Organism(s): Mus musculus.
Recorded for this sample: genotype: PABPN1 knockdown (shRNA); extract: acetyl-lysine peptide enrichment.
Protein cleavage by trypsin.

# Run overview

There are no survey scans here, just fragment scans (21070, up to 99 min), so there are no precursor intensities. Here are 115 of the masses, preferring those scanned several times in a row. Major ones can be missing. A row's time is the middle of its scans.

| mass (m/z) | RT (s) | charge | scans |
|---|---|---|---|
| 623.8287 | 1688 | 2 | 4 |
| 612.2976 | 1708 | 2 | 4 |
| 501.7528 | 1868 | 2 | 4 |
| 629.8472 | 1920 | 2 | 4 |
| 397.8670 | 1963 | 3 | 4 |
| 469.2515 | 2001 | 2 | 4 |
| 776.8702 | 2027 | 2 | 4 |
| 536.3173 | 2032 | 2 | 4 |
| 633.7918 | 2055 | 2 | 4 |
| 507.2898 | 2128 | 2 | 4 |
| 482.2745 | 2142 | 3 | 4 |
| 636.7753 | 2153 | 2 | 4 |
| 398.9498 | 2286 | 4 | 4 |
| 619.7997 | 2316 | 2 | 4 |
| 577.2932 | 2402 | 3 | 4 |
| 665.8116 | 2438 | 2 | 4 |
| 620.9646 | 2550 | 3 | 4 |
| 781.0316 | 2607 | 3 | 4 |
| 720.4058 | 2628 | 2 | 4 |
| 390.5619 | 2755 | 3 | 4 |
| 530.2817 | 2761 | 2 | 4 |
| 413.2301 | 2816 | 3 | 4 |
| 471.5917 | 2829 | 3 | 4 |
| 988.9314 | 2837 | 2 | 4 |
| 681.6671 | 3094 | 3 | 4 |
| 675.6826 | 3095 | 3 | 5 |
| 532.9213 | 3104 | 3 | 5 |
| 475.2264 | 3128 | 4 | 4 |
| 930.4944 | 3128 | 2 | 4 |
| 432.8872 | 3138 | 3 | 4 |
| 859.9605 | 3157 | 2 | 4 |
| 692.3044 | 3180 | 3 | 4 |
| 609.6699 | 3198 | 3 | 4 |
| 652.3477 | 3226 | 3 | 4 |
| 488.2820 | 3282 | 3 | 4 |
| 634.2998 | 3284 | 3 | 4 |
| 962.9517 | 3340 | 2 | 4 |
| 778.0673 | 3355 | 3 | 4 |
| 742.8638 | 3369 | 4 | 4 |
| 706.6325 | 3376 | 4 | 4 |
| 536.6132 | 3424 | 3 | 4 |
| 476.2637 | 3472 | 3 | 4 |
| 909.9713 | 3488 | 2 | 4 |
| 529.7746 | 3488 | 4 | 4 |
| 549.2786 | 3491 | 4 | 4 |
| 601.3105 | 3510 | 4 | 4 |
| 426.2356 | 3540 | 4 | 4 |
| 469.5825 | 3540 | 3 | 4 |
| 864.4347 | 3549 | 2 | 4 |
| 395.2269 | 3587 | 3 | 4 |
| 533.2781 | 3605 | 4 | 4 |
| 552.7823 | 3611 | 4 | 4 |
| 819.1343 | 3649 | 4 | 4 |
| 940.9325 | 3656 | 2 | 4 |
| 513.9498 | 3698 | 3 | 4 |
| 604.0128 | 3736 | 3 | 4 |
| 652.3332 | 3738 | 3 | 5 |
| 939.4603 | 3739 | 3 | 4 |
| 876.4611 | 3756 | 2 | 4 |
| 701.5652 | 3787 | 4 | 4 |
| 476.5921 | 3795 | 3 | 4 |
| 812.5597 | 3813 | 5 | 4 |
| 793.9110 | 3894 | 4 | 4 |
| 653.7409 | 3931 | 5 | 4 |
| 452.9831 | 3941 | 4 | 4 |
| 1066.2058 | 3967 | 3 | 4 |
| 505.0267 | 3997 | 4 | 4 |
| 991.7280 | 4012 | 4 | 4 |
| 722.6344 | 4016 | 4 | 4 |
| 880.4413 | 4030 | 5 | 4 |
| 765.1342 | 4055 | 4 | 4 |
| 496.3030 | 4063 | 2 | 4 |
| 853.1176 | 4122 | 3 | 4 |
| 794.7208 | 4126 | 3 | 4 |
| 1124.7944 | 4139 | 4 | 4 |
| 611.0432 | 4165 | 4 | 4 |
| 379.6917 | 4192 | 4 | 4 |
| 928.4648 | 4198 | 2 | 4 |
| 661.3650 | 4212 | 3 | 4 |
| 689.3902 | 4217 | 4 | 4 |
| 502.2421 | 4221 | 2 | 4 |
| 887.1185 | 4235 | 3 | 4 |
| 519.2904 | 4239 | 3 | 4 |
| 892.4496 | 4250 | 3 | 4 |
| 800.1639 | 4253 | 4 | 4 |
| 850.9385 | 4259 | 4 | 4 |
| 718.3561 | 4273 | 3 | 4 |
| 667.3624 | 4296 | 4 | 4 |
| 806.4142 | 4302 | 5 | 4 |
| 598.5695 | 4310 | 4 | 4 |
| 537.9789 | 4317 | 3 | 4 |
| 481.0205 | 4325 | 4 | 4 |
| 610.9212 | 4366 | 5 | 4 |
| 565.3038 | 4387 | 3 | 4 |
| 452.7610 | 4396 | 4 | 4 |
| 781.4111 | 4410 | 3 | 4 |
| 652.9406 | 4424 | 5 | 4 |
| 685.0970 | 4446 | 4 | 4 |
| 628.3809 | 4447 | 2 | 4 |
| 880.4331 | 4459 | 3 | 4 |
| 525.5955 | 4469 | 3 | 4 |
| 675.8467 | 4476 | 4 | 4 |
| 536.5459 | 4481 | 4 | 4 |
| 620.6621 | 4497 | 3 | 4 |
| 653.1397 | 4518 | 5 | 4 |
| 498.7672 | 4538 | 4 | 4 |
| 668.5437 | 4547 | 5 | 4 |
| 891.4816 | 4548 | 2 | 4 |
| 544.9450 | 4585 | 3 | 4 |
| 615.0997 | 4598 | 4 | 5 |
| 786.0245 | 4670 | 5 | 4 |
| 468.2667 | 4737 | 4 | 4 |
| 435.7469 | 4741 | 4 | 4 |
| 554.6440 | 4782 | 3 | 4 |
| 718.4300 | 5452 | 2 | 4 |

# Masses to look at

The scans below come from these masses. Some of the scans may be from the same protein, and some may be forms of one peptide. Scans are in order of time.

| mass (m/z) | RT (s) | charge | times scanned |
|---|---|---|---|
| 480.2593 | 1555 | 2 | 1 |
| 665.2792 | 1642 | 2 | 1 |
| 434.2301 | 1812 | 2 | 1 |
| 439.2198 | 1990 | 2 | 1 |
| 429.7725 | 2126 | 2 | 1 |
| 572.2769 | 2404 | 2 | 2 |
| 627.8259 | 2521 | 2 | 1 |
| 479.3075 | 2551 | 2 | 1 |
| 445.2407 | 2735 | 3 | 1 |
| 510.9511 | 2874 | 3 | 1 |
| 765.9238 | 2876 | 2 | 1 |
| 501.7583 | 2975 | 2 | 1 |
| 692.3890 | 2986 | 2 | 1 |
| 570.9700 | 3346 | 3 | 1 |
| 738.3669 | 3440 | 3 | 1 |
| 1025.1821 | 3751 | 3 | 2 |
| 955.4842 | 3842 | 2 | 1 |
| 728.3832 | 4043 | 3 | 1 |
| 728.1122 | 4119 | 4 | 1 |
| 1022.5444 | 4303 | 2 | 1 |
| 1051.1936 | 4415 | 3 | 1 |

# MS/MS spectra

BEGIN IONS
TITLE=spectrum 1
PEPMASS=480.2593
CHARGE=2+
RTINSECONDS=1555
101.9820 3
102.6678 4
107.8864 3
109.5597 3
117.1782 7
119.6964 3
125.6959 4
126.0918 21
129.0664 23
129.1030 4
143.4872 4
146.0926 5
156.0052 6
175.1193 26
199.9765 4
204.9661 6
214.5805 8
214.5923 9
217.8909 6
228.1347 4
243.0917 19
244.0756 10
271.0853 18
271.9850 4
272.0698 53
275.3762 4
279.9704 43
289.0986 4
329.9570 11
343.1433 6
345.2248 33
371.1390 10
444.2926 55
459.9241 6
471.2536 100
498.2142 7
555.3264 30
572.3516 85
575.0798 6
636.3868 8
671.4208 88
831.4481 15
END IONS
Suggested sequence: QC[+57.0215]VQVK[+42.0106]R 0.99
Interpreted peaks:
- y1+, 175.1193
- y2+, 345.2248
- y3+, 444.2926
- y4+, 572.3516
- y5+, 671.4208
- y6+, 831.4481
- b2+, 289.0986
- y4-NH3+, 555.3264
- b2-H2O+, 271.0853
- b2-NH3+, 272.0698
- b3-NH3+, 371.1390
- b4-H2O+, 498.2142
- precursor-H2O++, 471.2536
- internal-VQ, 228.1347
- Imm-K(ac)-NH3, 126.0918

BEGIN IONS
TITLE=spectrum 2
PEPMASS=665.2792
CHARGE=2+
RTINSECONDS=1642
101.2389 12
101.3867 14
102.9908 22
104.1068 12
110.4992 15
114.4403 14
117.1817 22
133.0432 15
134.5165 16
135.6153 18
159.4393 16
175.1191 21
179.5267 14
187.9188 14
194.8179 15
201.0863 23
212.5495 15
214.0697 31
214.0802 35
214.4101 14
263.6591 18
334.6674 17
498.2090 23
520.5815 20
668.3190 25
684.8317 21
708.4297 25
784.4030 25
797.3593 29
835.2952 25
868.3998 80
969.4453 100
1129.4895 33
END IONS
Suggested sequence: AEC[+57.0215]TAEK[+42.0106]C[+57.0215]YR 0.99
Interpreted peaks:
- y1+, 175.1191
- y3+, 498.2090
- y4+, 668.3190
- y5+, 797.3593
- y6+, 868.3998
- y7+, 969.4453
- y8+, 1129.4895
- b2+, 201.0863
- Imm-C(cam), 133.0432

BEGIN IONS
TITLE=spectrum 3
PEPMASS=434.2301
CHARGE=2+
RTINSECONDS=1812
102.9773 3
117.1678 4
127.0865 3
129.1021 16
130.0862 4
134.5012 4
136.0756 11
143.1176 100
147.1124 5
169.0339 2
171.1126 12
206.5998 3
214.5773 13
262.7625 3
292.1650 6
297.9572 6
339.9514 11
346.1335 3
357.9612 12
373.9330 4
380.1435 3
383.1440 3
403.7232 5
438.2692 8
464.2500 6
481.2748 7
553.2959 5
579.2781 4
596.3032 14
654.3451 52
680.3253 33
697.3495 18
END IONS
Suggested sequence: GITDYK[+43.0058]K 0.90
Interpreted peaks:
- y1+, 147.1124
- y3+, 481.2748
- y4+, 596.3032
- y5+, 697.3495
- b2+, 171.1126
- y1-H2O+, 129.1021
- y1-NH3+, 130.0862
- y3-NH3+, 464.2500
- y4-NH3+, 579.2781
- y5-NH3+, 680.3253
- a2+, 143.1176
- internal-TDY, 380.1435
- Imm-Y, 136.0756

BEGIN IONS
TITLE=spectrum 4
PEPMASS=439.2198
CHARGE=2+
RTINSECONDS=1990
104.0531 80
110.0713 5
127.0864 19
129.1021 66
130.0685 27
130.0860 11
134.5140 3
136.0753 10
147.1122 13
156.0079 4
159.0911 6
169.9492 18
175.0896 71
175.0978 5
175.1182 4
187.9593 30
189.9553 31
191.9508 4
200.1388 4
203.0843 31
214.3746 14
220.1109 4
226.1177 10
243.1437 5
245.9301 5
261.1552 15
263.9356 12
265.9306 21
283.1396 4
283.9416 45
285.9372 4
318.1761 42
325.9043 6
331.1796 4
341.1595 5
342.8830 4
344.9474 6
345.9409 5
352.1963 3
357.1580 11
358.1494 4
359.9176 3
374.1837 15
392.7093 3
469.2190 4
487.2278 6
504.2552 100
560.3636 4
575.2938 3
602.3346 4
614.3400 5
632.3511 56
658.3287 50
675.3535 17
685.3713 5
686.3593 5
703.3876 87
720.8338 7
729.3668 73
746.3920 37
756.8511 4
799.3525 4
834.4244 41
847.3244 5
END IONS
Suggested sequence: MAK[+43.0058]WGNK 0.80 / [+43.0058]-MAKWGNK 0.10
The doubt is over which residue is modified.
Interpreted peaks (best match):
- y1+, 147.1122
- y2+, 261.1552
- y3+, 318.1761
- y4+, 504.2552
- y5+, 675.3535
- y6+, 746.3920
- b2+, 203.0843
- b3+, 374.1837
- y1-H2O+, 129.1021
- y1-NH3+, 130.0860
- y2-H2O+, 243.1437
- y4-NH3+, 487.2278
- y5-NH3+, 658.3287
- y6-NH3+, 729.3668
- b3-NH3+, 357.1580
- a2+, 175.0896
- internal-WGN, 358.1494
- Imm-M, 104.0531
- Imm-W, 159.0911

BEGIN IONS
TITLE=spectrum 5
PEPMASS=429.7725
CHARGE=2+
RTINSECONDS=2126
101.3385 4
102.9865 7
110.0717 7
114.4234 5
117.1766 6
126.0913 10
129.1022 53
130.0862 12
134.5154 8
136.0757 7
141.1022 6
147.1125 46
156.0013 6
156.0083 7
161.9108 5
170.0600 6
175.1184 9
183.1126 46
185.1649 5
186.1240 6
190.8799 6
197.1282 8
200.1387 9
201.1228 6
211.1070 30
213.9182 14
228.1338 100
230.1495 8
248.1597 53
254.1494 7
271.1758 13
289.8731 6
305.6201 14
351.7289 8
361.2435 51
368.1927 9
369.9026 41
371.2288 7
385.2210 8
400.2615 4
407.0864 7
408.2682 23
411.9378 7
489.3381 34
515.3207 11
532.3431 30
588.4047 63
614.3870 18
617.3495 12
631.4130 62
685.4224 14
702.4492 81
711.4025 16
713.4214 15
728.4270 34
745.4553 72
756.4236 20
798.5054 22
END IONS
Suggested sequence: LNVK[+43.0058]LTK 0.90
Interpreted peaks:
- y1+, 147.1125
- y2+, 248.1597
- y3+, 361.2435
- y4+, 532.3431
- y5+, 631.4130
- y6+, 745.4553
- b2+, 228.1338
- y1-H2O+, 129.1022
- y1-NH3+, 130.0862
- y2-H2O+, 230.1495
- y4-NH3+, 515.3207
- y5-NH3+, 614.3870
- y6-NH3+, 728.4270
- b2-NH3+, 211.1070
- a2+, 200.1387
- internal-VK[+43.0058], 271.1758
- internal-NVK[+43.0058], 385.2210

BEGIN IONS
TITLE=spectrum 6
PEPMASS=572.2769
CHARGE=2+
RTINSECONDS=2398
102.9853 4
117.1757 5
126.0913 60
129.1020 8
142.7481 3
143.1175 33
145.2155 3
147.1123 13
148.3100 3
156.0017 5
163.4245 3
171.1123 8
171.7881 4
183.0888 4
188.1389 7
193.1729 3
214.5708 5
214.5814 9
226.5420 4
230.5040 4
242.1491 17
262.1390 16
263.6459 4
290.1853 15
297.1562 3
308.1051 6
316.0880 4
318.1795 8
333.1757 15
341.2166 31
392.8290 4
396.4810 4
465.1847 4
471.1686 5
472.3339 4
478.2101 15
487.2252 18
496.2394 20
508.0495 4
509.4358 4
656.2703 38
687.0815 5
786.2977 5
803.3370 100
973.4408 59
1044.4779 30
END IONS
Suggested sequence: VAK[+42.0106]FC[+57.0215]YADK 0.99
Interpreted peaks:
- y1+, 147.1123
- y2+, 262.1390
- y3+, 333.1757
- y4+, 496.2394
- y5+, 656.2703
- y6+, 803.3370
- y7+, 973.4408
- y7++, 487.2252
- y8+, 1044.4779
- b2+, 171.1123
- b3+, 341.2166
- y1-H2O+, 129.1020
- a2+, 143.1175
- internal-AK[+42.0106], 242.1491
- internal-K[+42.0106]F-CO, 290.1853
- internal-FC[+57.0215], 308.1051
- internal-K[+42.0106]F, 318.1795
- internal-FC[+57.0215]Y, 471.1686
- internal-K[+42.0106]FC[+57.0215], 478.2101
- Imm-K(ac)-NH3, 126.0913

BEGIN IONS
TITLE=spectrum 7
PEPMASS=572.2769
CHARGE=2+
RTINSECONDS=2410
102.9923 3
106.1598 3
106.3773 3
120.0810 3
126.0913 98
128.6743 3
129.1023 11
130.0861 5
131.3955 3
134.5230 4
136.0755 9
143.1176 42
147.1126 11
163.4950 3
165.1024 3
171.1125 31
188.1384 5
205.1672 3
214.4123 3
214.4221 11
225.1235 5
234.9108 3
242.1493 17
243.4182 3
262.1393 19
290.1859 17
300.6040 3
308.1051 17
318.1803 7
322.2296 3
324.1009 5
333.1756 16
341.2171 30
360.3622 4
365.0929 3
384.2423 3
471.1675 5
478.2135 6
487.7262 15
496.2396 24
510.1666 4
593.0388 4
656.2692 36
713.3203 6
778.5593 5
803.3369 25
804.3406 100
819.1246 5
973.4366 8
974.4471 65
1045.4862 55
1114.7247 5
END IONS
The same precursor as scan 6 and at about the same time. Shared peaks include that scan's b3+, y1+, y2+, y3+, y4+, y5+, y6+ and y7+.
Suggested sequence: VAK[+42.0106]FC[+57.0215]YADK 0.99
Interpreted peaks:
- y1+, 147.1126
- y2+, 262.1393
- y3+, 333.1756
- y4+, 496.2396
- y5+, 656.2692
- y6+, 803.3369
- y7+, 973.4366
- b2+, 171.1125
- b3+, 341.2171
- y1-H2O+, 129.1023
- y1-NH3+, 130.0861
- a2+, 143.1176
- internal-FC[+57.0215]Y, 471.1675
- internal-K[+42.0106]FC[+57.0215], 478.2135
- internal-C[+57.0215]YAD, 510.1666
- Imm-F, 120.0810
- Imm-K(ac)-NH3, 126.0913
- Imm-Y, 136.0755

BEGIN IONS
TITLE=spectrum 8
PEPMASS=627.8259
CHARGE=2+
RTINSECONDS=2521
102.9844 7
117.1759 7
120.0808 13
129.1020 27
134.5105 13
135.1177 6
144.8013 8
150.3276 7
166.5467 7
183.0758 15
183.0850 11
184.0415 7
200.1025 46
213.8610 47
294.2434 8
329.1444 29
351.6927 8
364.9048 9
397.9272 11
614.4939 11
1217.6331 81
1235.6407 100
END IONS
Suggested sequence: AQEIFAK[+42.0106]YNK at M+1 0.35
Interpreted peaks:
- b2+, 200.1025
- b3+, 329.1444
- y1-H2O+, 129.1020
- b2-NH3+, 183.0758
- Imm-F, 120.0808

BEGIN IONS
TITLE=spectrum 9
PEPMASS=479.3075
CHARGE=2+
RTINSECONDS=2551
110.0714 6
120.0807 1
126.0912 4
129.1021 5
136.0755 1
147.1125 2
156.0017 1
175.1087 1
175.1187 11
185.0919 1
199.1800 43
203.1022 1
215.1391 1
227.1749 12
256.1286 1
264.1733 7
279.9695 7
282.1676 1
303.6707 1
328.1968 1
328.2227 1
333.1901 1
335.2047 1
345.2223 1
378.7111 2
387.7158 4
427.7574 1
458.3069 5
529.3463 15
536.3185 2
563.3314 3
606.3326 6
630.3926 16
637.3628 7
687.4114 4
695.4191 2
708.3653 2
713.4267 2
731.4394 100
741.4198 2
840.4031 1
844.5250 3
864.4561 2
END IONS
Suggested sequence: LITTALK[+42.0106]R 0.99
Interpreted peaks:
- y1+, 175.1187
- y2+, 345.2223
- y3+, 458.3069
- y4+, 529.3463
- y5+, 630.3926
- y6+, 731.4394
- y7+, 844.5250
- b2+, 227.1749
- b3+, 328.2227
- y2-NH3+, 328.1968
- y6-H2O+, 713.4267
- a2+, 199.1800
- internal-TT-CO, 175.1087
- internal-TT-H2O, 185.0919
- internal-TT, 203.1022
- internal-IT, 215.1391
- Imm-K(ac)-NH3, 126.0912

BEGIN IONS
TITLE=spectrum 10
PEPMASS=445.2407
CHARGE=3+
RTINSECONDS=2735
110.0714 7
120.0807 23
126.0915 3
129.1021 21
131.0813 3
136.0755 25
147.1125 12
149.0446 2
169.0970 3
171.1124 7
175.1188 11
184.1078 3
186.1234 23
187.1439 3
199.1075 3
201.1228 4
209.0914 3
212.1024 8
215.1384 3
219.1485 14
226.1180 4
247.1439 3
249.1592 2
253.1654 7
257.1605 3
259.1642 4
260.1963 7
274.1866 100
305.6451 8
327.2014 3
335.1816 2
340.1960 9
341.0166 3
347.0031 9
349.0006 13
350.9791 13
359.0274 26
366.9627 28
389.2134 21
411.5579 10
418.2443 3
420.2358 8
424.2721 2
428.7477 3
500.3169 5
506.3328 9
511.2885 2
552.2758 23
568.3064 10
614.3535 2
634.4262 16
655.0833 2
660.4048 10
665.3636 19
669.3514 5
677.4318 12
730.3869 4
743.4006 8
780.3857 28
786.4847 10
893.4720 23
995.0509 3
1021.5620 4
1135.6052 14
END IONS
Suggested sequence: TPNKIDLYDVR 0.99
Interpreted peaks:
- y1+, 175.1188
- y2+, 274.1866
- y3+, 389.2134
- y4+, 552.2758
- y5+, 665.3636
- y6+, 780.3857
- y7+, 893.4720
- y8+, 1021.5620
- y8++, 511.2885
- y9+, 1135.6052
- y9++, 568.3064
- y10+++, 411.5579
- b2+, 199.1075
- b6+, 669.3514
- b6++, 335.1816
- y2-NH3+, 257.1605
- a2+, 171.1124
- internal-PN-CO, 184.1078
- internal-PN, 212.1024
- internal-PNK, 340.1960
- Imm-Y, 136.0755

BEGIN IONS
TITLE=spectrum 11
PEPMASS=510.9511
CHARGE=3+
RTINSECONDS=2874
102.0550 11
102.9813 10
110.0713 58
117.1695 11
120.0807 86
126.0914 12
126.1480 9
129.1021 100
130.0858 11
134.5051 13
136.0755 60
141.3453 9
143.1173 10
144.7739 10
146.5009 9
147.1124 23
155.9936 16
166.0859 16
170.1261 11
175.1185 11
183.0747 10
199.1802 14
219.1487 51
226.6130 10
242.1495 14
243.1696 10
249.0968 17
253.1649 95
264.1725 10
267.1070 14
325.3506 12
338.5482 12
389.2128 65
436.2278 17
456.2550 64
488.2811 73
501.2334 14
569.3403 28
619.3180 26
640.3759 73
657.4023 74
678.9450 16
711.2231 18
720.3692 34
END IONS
Suggested sequence: RAEVLAK[+42.0106]TMVGQGK at M+1 0.99
Interpreted peaks:
- y1+, 147.1124
- y4+, 389.2128
- y5+, 488.2811
- y6+, 619.3180
- y7+, 720.3692
- b4+, 456.2550
- b5+, 569.3403
- b6+, 640.3759
- y1-H2O+, 129.1021
- y1-NH3+, 130.0858
- Imm-E, 102.0550
- Imm-K(ac)-NH3, 126.0914
- Imm-K(ac), 143.1173

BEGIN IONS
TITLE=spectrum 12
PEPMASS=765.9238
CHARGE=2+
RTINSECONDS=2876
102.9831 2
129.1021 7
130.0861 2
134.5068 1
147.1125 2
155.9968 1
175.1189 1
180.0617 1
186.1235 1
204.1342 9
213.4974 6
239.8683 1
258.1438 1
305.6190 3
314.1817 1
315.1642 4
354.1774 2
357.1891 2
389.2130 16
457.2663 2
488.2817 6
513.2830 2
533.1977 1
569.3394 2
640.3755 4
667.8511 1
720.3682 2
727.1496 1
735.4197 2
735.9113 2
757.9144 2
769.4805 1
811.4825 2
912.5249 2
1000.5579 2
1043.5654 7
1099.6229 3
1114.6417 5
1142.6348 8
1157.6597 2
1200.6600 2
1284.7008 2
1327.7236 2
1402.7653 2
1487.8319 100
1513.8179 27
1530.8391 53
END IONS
Suggested sequence: RAEVLAK[+43.0058]TMVGQGK 0.90
Interpreted peaks:
- y1+, 147.1125
- y2+, 204.1342
- y4+, 389.2130
- y5+, 488.2817
- y7+, 720.3682
- b3+, 357.1891
- b5+, 569.3394
- b6+, 640.3755
- b7+, 811.4825
- b8+, 912.5249
- b9+, 1043.5654
- b10+, 1142.6348
- b12+, 1327.7236
- y1-H2O+, 129.1021
- y1-NH3+, 130.0861
- y2-H2O+, 186.1235
- y3-H2O+, 314.1817
- y3-NH3+, 315.1642
- b9-H2O++, 513.2830
- a10+, 1114.6417
- precursor+, 1530.8391

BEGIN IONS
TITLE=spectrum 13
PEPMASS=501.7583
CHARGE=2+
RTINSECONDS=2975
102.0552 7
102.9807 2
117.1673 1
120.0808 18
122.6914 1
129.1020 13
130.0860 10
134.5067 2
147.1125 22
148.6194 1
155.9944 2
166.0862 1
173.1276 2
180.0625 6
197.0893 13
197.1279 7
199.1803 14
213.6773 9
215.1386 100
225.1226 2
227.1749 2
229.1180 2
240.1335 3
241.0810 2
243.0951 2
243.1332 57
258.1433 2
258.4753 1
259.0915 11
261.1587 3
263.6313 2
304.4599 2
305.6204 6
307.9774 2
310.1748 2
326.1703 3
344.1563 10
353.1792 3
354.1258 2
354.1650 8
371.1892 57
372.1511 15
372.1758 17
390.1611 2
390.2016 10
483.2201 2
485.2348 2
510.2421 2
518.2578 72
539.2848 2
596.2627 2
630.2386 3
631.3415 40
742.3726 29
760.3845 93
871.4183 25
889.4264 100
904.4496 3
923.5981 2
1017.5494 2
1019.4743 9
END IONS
Suggested sequence: LEEEAK[+42.0106]NK 0.70
Interpreted peaks:
- y1+, 147.1125
- y2+, 261.1587
- y5+, 631.3415
- y6+, 760.3845
- y7+, 889.4264
- b2+, 243.1332
- b3+, 372.1758
- b6+, 742.3726
- y1-H2O+, 129.1020
- y1-NH3+, 130.0860
- y7-H2O+, 871.4183
- b2-H2O+, 225.1226
- b3-H2O+, 354.1650
- a2+, 215.1386
- internal-EE-H2O, 241.0810
- internal-EE, 259.0915
- internal-EAK[+42.0106]N, 485.2348
- Imm-E, 102.0552

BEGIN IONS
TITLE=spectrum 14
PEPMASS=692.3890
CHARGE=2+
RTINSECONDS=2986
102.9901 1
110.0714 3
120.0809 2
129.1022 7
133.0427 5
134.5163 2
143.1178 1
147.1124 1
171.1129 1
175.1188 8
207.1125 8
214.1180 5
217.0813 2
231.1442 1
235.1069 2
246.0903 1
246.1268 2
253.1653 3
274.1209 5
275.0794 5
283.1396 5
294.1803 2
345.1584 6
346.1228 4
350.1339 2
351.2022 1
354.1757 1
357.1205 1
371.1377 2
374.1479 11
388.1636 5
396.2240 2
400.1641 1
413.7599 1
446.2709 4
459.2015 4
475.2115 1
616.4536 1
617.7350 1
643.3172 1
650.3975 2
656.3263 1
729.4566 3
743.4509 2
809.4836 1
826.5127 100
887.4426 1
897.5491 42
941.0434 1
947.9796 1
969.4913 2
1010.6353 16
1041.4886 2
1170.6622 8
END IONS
Suggested sequence: VNC[+57.0215]LAPGLIK[+42.0106]TR 0.99
Interpreted peaks:
- y1+, 175.1188
- y3+, 446.2709
- y6+, 729.4566
- y7+, 826.5127
- y7++, 413.7599
- y8+, 897.5491
- y9+, 1010.6353
- y10+, 1170.6622
- b2+, 214.1180
- b3+, 374.1479
- y7-NH3+, 809.4836
- b3-NH3+, 357.1205
- internal-GL, 171.1129
- internal-C[+57.0215]L-CO, 246.1268
- internal-C[+57.0215]L, 274.1209
- internal-NC[+57.0215], 275.0794
- internal-C[+57.0215]LA, 345.1584
- internal-NC[+57.0215]L, 388.1636
- internal-NC[+57.0215]LA, 459.2015
- Imm-C(cam), 133.0427
- Imm-K(ac), 143.1178

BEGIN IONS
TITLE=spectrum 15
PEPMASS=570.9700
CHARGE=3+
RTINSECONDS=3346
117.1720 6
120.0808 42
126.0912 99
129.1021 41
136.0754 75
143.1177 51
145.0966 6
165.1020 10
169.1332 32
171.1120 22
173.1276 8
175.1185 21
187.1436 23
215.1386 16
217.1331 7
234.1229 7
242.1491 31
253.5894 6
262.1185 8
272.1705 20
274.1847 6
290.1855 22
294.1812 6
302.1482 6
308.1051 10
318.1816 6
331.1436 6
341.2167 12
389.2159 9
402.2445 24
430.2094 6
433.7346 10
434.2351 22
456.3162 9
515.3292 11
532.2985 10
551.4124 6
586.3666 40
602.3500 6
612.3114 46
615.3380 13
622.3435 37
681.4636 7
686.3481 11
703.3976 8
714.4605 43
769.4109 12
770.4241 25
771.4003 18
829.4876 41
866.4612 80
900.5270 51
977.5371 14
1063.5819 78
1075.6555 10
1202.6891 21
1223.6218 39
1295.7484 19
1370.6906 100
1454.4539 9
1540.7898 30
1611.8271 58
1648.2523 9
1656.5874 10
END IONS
Relative to scan 6, the neutral mass is about 567.35 Da heavier. The peaks in common include that scan's b2+ and b3+. Moved by the same mass: scan 6's y1+ to 714.4605 (y6+ here), y2+ to 829.4876 (y7+ here), y3+ to 900.5270 (y8+ here), y4+ to 1063.5819 (y9+ here), y5+ to 1223.6218 (y10+ here).
Suggested sequence: VAK[+42.0106]FC[+57.0215]YADKALLNR 0.99
Interpreted peaks:
- y1+, 175.1185
- y3+, 402.2445
- y4+, 515.3292
- y5+, 586.3666
- y6+, 714.4605
- y7+, 829.4876
- y8+, 900.5270
- y9+, 1063.5819
- y9++, 532.2985
- y10+, 1223.6218
- y10++, 612.3114
- y11+, 1370.6906
- y12+, 1540.7898
- y13+, 1611.8271
- b2+, 171.1120
- b3+, 341.2167
- a2+, 143.1177
- internal-AK[+42.0106], 242.1491
- internal-K[+42.0106]F-CO, 290.1855
- internal-FC[+57.0215], 308.1051
- internal-K[+42.0106]F, 318.1816
- internal-AK[+42.0106]F, 389.2159
- Imm-F, 120.0808
- Imm-K(ac)-NH3, 126.0912
- Imm-Y, 136.0754

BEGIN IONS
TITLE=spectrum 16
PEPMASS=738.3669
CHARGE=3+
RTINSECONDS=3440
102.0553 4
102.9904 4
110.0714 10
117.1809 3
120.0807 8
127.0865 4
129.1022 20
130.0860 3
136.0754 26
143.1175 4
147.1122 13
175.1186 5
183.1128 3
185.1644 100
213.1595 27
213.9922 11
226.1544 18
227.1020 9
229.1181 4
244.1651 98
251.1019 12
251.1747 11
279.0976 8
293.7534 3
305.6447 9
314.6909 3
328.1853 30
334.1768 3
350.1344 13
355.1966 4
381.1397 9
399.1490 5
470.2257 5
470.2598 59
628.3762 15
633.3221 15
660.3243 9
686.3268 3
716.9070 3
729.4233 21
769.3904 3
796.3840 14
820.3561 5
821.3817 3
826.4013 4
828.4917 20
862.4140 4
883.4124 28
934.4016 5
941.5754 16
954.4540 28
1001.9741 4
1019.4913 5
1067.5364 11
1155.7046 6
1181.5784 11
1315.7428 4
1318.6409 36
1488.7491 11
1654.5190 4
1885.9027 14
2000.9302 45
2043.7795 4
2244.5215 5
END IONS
Suggested sequence: VLDYAYK[+42.0106]HNLASYYPEPK 0.99
Interpreted peaks:
- y1+, 147.1122
- y2+, 244.1651
- y4+, 470.2598
- y5+, 633.3221
- y6+, 796.3840
- y7+, 883.4124
- y8+, 954.4540
- y9+, 1067.5364
- y10+, 1181.5784
- y11+, 1318.6409
- y12+, 1488.7491
- y13++, 826.4013
- y15+, 1885.9027
- y16+, 2000.9302
- b2+, 213.1595
- b3+, 328.1853
- y1-H2O+, 129.1022
- y1-NH3+, 130.0860
- y2-H2O+, 226.1544
- y3-H2O+, 355.1966
- a2+, 185.1644
- internal-PE, 227.1020
- internal-LD, 229.1181
- internal-SY, 251.1019
- internal-DY, 279.0976
- internal-YK[+42.0106], 334.1768
- internal-DYA, 350.1344
- Imm-E, 102.0553
- Imm-H, 110.0714
- Imm-Y, 136.0754
- Imm-K(ac), 143.1175

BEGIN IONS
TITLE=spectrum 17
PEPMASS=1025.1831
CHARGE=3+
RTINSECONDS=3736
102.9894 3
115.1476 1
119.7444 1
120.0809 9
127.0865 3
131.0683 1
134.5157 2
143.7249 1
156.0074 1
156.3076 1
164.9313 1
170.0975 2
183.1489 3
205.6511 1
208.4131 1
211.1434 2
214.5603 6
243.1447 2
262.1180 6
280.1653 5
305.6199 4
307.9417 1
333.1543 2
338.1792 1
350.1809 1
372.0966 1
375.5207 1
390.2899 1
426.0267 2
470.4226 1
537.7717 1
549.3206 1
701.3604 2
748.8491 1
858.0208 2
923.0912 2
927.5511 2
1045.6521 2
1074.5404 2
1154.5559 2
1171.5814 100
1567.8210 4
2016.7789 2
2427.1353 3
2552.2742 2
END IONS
Suggested sequence: FNAK[+42.0106]FAVELEGEQPISVPPSTNHTVYR at M+1 0.60
Interpreted peaks:
- y2+, 338.1792
- y9+, 1074.5404
- y9++, 537.7717
- y10+, 1171.5814
- y14+, 1567.8210
- b2+, 262.1180
- b3+, 333.1543
- y10-NH3+, 1154.5559
- y23-H2O+, 2552.2742
- internal-PI-CO, 183.1489
- internal-PI, 211.1434
- Imm-F, 120.0809

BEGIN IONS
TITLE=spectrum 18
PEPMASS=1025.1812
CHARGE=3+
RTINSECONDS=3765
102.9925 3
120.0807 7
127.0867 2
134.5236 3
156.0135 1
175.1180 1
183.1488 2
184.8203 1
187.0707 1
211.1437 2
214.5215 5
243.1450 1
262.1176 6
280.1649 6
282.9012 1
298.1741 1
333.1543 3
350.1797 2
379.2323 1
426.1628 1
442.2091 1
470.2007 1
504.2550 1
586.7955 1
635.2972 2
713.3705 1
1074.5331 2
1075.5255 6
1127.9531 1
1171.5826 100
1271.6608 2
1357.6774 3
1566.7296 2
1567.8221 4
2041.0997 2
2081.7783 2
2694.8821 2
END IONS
Suggested sequence: FNAK[+42.0106]FAVELEGEQPISVPPSTNHTVYR at M+1 0.85
Interpreted peaks:
- y1+, 175.1180
- y9+, 1074.5331
- y10+, 1171.5826
- y12+, 1357.6774
- y14+, 1567.8221
- b2+, 262.1176
- b3+, 333.1543
- internal-PI-CO, 183.1488
- internal-EG, 187.0707
- internal-PI, 211.1437
- internal-PIS-H2O, 280.1649
- internal-PIS, 298.1741
- Imm-F, 120.0807

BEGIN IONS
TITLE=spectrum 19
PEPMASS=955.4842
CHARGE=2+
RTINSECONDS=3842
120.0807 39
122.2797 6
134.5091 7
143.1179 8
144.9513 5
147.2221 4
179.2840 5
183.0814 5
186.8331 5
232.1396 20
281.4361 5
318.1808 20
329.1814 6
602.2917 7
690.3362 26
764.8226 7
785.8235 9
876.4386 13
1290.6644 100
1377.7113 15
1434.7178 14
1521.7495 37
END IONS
Suggested sequence: GIFASGSPFK[+42.0106]SVTLEDGR 0.90
Interpreted peaks:
- y2+, 232.1396
- y6+, 690.3362
- y8+, 876.4386
- y11+, 1290.6644
- y13+, 1434.7178
- y14+, 1521.7495
- b3+, 318.1808
- b7-H2O+, 602.2917
- a2+, 143.1179
- Imm-F, 120.0807

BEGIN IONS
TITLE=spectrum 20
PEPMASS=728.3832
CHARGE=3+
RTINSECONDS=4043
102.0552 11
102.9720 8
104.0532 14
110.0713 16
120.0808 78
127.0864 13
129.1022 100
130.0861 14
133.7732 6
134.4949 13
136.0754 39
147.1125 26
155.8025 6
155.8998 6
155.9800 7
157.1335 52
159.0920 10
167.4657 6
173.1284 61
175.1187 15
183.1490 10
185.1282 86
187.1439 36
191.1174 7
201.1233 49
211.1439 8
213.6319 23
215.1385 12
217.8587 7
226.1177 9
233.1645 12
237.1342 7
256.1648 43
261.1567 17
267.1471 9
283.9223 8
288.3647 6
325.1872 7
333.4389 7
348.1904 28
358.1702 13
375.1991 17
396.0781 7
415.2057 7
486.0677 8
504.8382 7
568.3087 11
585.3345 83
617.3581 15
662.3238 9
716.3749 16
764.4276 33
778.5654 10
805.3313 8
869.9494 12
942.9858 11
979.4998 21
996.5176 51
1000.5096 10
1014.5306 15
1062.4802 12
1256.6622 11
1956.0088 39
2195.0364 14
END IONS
Suggested sequence: IAAFLQSDRFFK[+42.0106]MPINNK at M+1 0.80 / IAAFLQ[+0.9840]SDRFFK[+42.0106]MPINNK 0.05
The extra dalton could be deamidation or an isotope peak.
Interpreted peaks (best match):
- y1+, 147.1125
- y2+, 261.1567
- y3+, 375.1991
- y5+, 585.3345
- y6+, 716.3749
- b2+, 185.1282
- b3+, 256.1648
- y1-H2O+, 129.1022
- y1-NH3+, 130.0861
- y3-NH3+, 358.1702
- y5-NH3+, 568.3087
- a2+, 157.1335
- internal-PIN, 325.1872
- Imm-M, 104.0532
- Imm-F, 120.0808

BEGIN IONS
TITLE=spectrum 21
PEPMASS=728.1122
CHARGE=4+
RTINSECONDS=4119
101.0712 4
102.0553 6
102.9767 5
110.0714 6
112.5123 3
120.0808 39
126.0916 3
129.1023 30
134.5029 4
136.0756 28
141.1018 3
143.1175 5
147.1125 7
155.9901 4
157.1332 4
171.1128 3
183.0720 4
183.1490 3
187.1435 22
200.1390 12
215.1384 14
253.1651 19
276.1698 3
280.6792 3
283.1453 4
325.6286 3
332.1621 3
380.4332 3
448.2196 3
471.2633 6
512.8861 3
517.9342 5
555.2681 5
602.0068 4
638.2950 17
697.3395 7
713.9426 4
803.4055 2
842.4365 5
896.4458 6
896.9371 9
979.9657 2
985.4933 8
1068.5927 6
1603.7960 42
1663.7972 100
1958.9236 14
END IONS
Suggested sequence: LTEK[+42.0106]QAQYLGMPINGPFKPDHYRY at M+1 0.20 / LTEK[+42.0106]QAQ[+0.9840]YLGMPINGPFKPDHYRY 0.20 / LTEK[+42.0106]Q[+0.9840]AQYLGMPINGPFKPDHYRY 0.15
The extra dalton could be deamidation or an isotope peak.
Interpreted peaks (best match):
- y4+, 638.2950
- y11++, 697.3395
- y13+, 1603.7960
- y15++, 896.4458
- b2+, 215.1384
- b21+++, 803.4055
- a2+, 187.1435
- Imm-Q, 101.0712
- Imm-E, 102.0553
- Imm-H, 110.0714
- Imm-F, 120.0808
- Imm-K(ac)-NH3, 126.0916
- Imm-Y, 136.0756
- Imm-K(ac), 143.1175

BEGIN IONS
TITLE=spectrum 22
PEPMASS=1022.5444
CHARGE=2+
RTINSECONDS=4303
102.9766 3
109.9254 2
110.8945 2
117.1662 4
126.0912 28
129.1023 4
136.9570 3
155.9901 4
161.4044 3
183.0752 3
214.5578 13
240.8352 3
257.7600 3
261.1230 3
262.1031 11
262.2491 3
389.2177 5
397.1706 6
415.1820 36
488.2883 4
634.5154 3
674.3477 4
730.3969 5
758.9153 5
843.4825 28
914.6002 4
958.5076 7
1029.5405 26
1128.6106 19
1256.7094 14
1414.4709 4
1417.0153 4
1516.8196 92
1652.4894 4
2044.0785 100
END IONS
Suggested sequence: [+42.0106]-SDK[+42.0106]LPYKVADIGLAAWGR 0.90
Interpreted peaks:
- y7+, 730.3969
- y8+, 843.4825
- y9+, 958.5076
- y10+, 1029.5405
- y11+, 1128.6106
- y12+, 1256.7094
- y14+, 1516.8196
- y14++, 758.9153
- b3+, 415.1820
- b3-H2O+, 397.1706
- precursor+, 2044.0785
- internal-PY, 261.1230
- internal-PYK, 389.2177
- internal-PYKV, 488.2883
- internal-PYKVAD, 674.3477
- Imm-K(ac)-NH3, 126.0912

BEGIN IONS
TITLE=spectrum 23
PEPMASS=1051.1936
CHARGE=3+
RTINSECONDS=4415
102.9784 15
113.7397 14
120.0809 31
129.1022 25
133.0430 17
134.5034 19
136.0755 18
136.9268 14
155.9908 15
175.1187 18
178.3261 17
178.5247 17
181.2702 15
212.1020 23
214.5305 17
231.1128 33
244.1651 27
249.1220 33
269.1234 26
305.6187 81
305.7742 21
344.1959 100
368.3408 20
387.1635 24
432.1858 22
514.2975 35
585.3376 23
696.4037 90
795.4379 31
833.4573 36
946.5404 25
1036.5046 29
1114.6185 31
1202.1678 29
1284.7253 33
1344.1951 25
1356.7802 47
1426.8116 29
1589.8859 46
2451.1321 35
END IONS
Suggested sequence: FTLC[+57.0215]PNGYYFAIDPNGYVLLHPNLQPK 0.60
Interpreted peaks:
- y2+, 244.1651
- y6+, 696.4037
- y7+, 833.4573
- y8+, 946.5404
- y14+, 1589.8859
- y14++, 795.4379
- b2+, 249.1220
- y1-H2O+, 129.1022
- b2-H2O+, 231.1128
- b3-H2O+, 344.1959
- internal-PNG, 269.1234
- internal-PNGY, 432.1858
- Imm-F, 120.0809
- Imm-C(cam), 133.0430
- Imm-Y, 136.0755

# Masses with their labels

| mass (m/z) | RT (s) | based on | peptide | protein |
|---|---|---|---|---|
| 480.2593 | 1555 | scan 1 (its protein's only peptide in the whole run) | QC[+57.0215]VQVK[+42.0106]R | Cavin2 (rests on one peptide) |
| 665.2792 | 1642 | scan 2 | AEC[+57.0215]TAEK[+42.0106]C[+57.0215]YR | Me3 |
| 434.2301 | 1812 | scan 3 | GITDYK[+43.0058]K | Cacna2d1 |
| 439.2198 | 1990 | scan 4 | MAK[+43.0058]WGNK (site uncertain) | Gstm5 |
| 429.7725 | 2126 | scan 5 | LNVK[+43.0058]LTK | Ahcy |
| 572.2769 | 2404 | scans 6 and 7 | VAK[+42.0106]FC[+57.0215]YADK | Aldh4a1 |
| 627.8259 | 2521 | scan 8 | AQEIFAK[+42.0106]YNK at M+1 (only a guess) | Cacna2d1, if the peptide is right |
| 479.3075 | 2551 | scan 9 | LITTALK[+42.0106]R | Dhrs4 |
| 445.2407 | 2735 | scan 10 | TPNKIDLYDVR | Cacna2d1 |
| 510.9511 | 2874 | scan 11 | RAEVLAK[+42.0106]TMVGQGK at M+1 | Aldh4a1 |
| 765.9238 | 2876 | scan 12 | RAEVLAK[+43.0058]TMVGQGK | Aldh4a1 |
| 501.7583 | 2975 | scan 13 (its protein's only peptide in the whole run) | LEEEAK[+42.0106]NK (uncertain) | Arhgap45, if the peptide is right (rests on one peptide) |
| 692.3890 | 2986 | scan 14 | VNC[+57.0215]LAPGLIK[+42.0106]TR | Dhrs4 |
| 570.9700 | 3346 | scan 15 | VAK[+42.0106]FC[+57.0215]YADKALLNR | Aldh4a1 |
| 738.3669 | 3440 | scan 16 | VLDYAYK[+42.0106]HNLASYYPEPK | Me3 |
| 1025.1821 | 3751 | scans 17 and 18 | FNAK[+42.0106]FAVELEGEQPISVPPSTNHTVYR at M+1 | Aldh4a1 |
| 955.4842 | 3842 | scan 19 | GIFASGSPFK[+42.0106]SVTLEDGR | Me3 |
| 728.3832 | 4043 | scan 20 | IAAFLQSDRFFK[+42.0106]MPINNK at M+1 (uncertain) | Gstm5 |
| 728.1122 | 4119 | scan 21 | LTEK[+42.0106]QAQYLGMPINGPFKPDHYRY at M+1 (only a guess) | Ahcy, if the peptide is right |
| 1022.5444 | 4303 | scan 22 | [+42.0106]-SDK[+42.0106]LPYKVADIGLAAWGR | Ahcy |
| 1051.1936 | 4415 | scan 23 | FTLC[+57.0215]PNGYYFAIDPNGYVLLHPNLQPK (uncertain) | Cacna2d1, if the peptide is right |

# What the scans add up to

- Scans 2, 16 and 19: 3 peptides of NADP-dependent malic enzyme, mitochondrial (Me3, Q8BMF3). These scans cover residues 448-457, 463-480 and 552-569 of its 604 residues.
- Scans 3 and 10: 2 peptides of Voltage-dependent calcium channel subunit alpha-2/delta-1 (Cacna2d1, O08532). These scans cover residues 229-239 and 329-335 of its 1103 residues. Scans 8 and 23 may belong here too.
- Scans 4 and 20: 2 peptides of Glutathione S-transferase Mu 5 (Gstm5, P48774). These scans cover residues 197-221 of its 224 residues.
- Scans 5 and 22: 2 peptides of Adenosylhomocysteinase (Ahcy, P50247). These scans cover residues 2-19 and 402-408 of its 432 residues. Scan 21 may belong here too.
- Scans 6, 7, 11, 12, 15 and 18: 4 peptides of Delta-1-pyrroline-5-carboxylate dehydrogenase, mitochondrial (Aldh4a1, Q8CHT0). These scans cover residues 90-103, 139-152 and 171-197 of its 562 residues. Scan 17 may belong here too.
- Scans 9 and 14: 2 peptides of Dehydrogenase/reductase SDR family member 4 (Dhrs4, Q99LB2). These scans cover residues 100-107 and 208-219 of its 279 residues.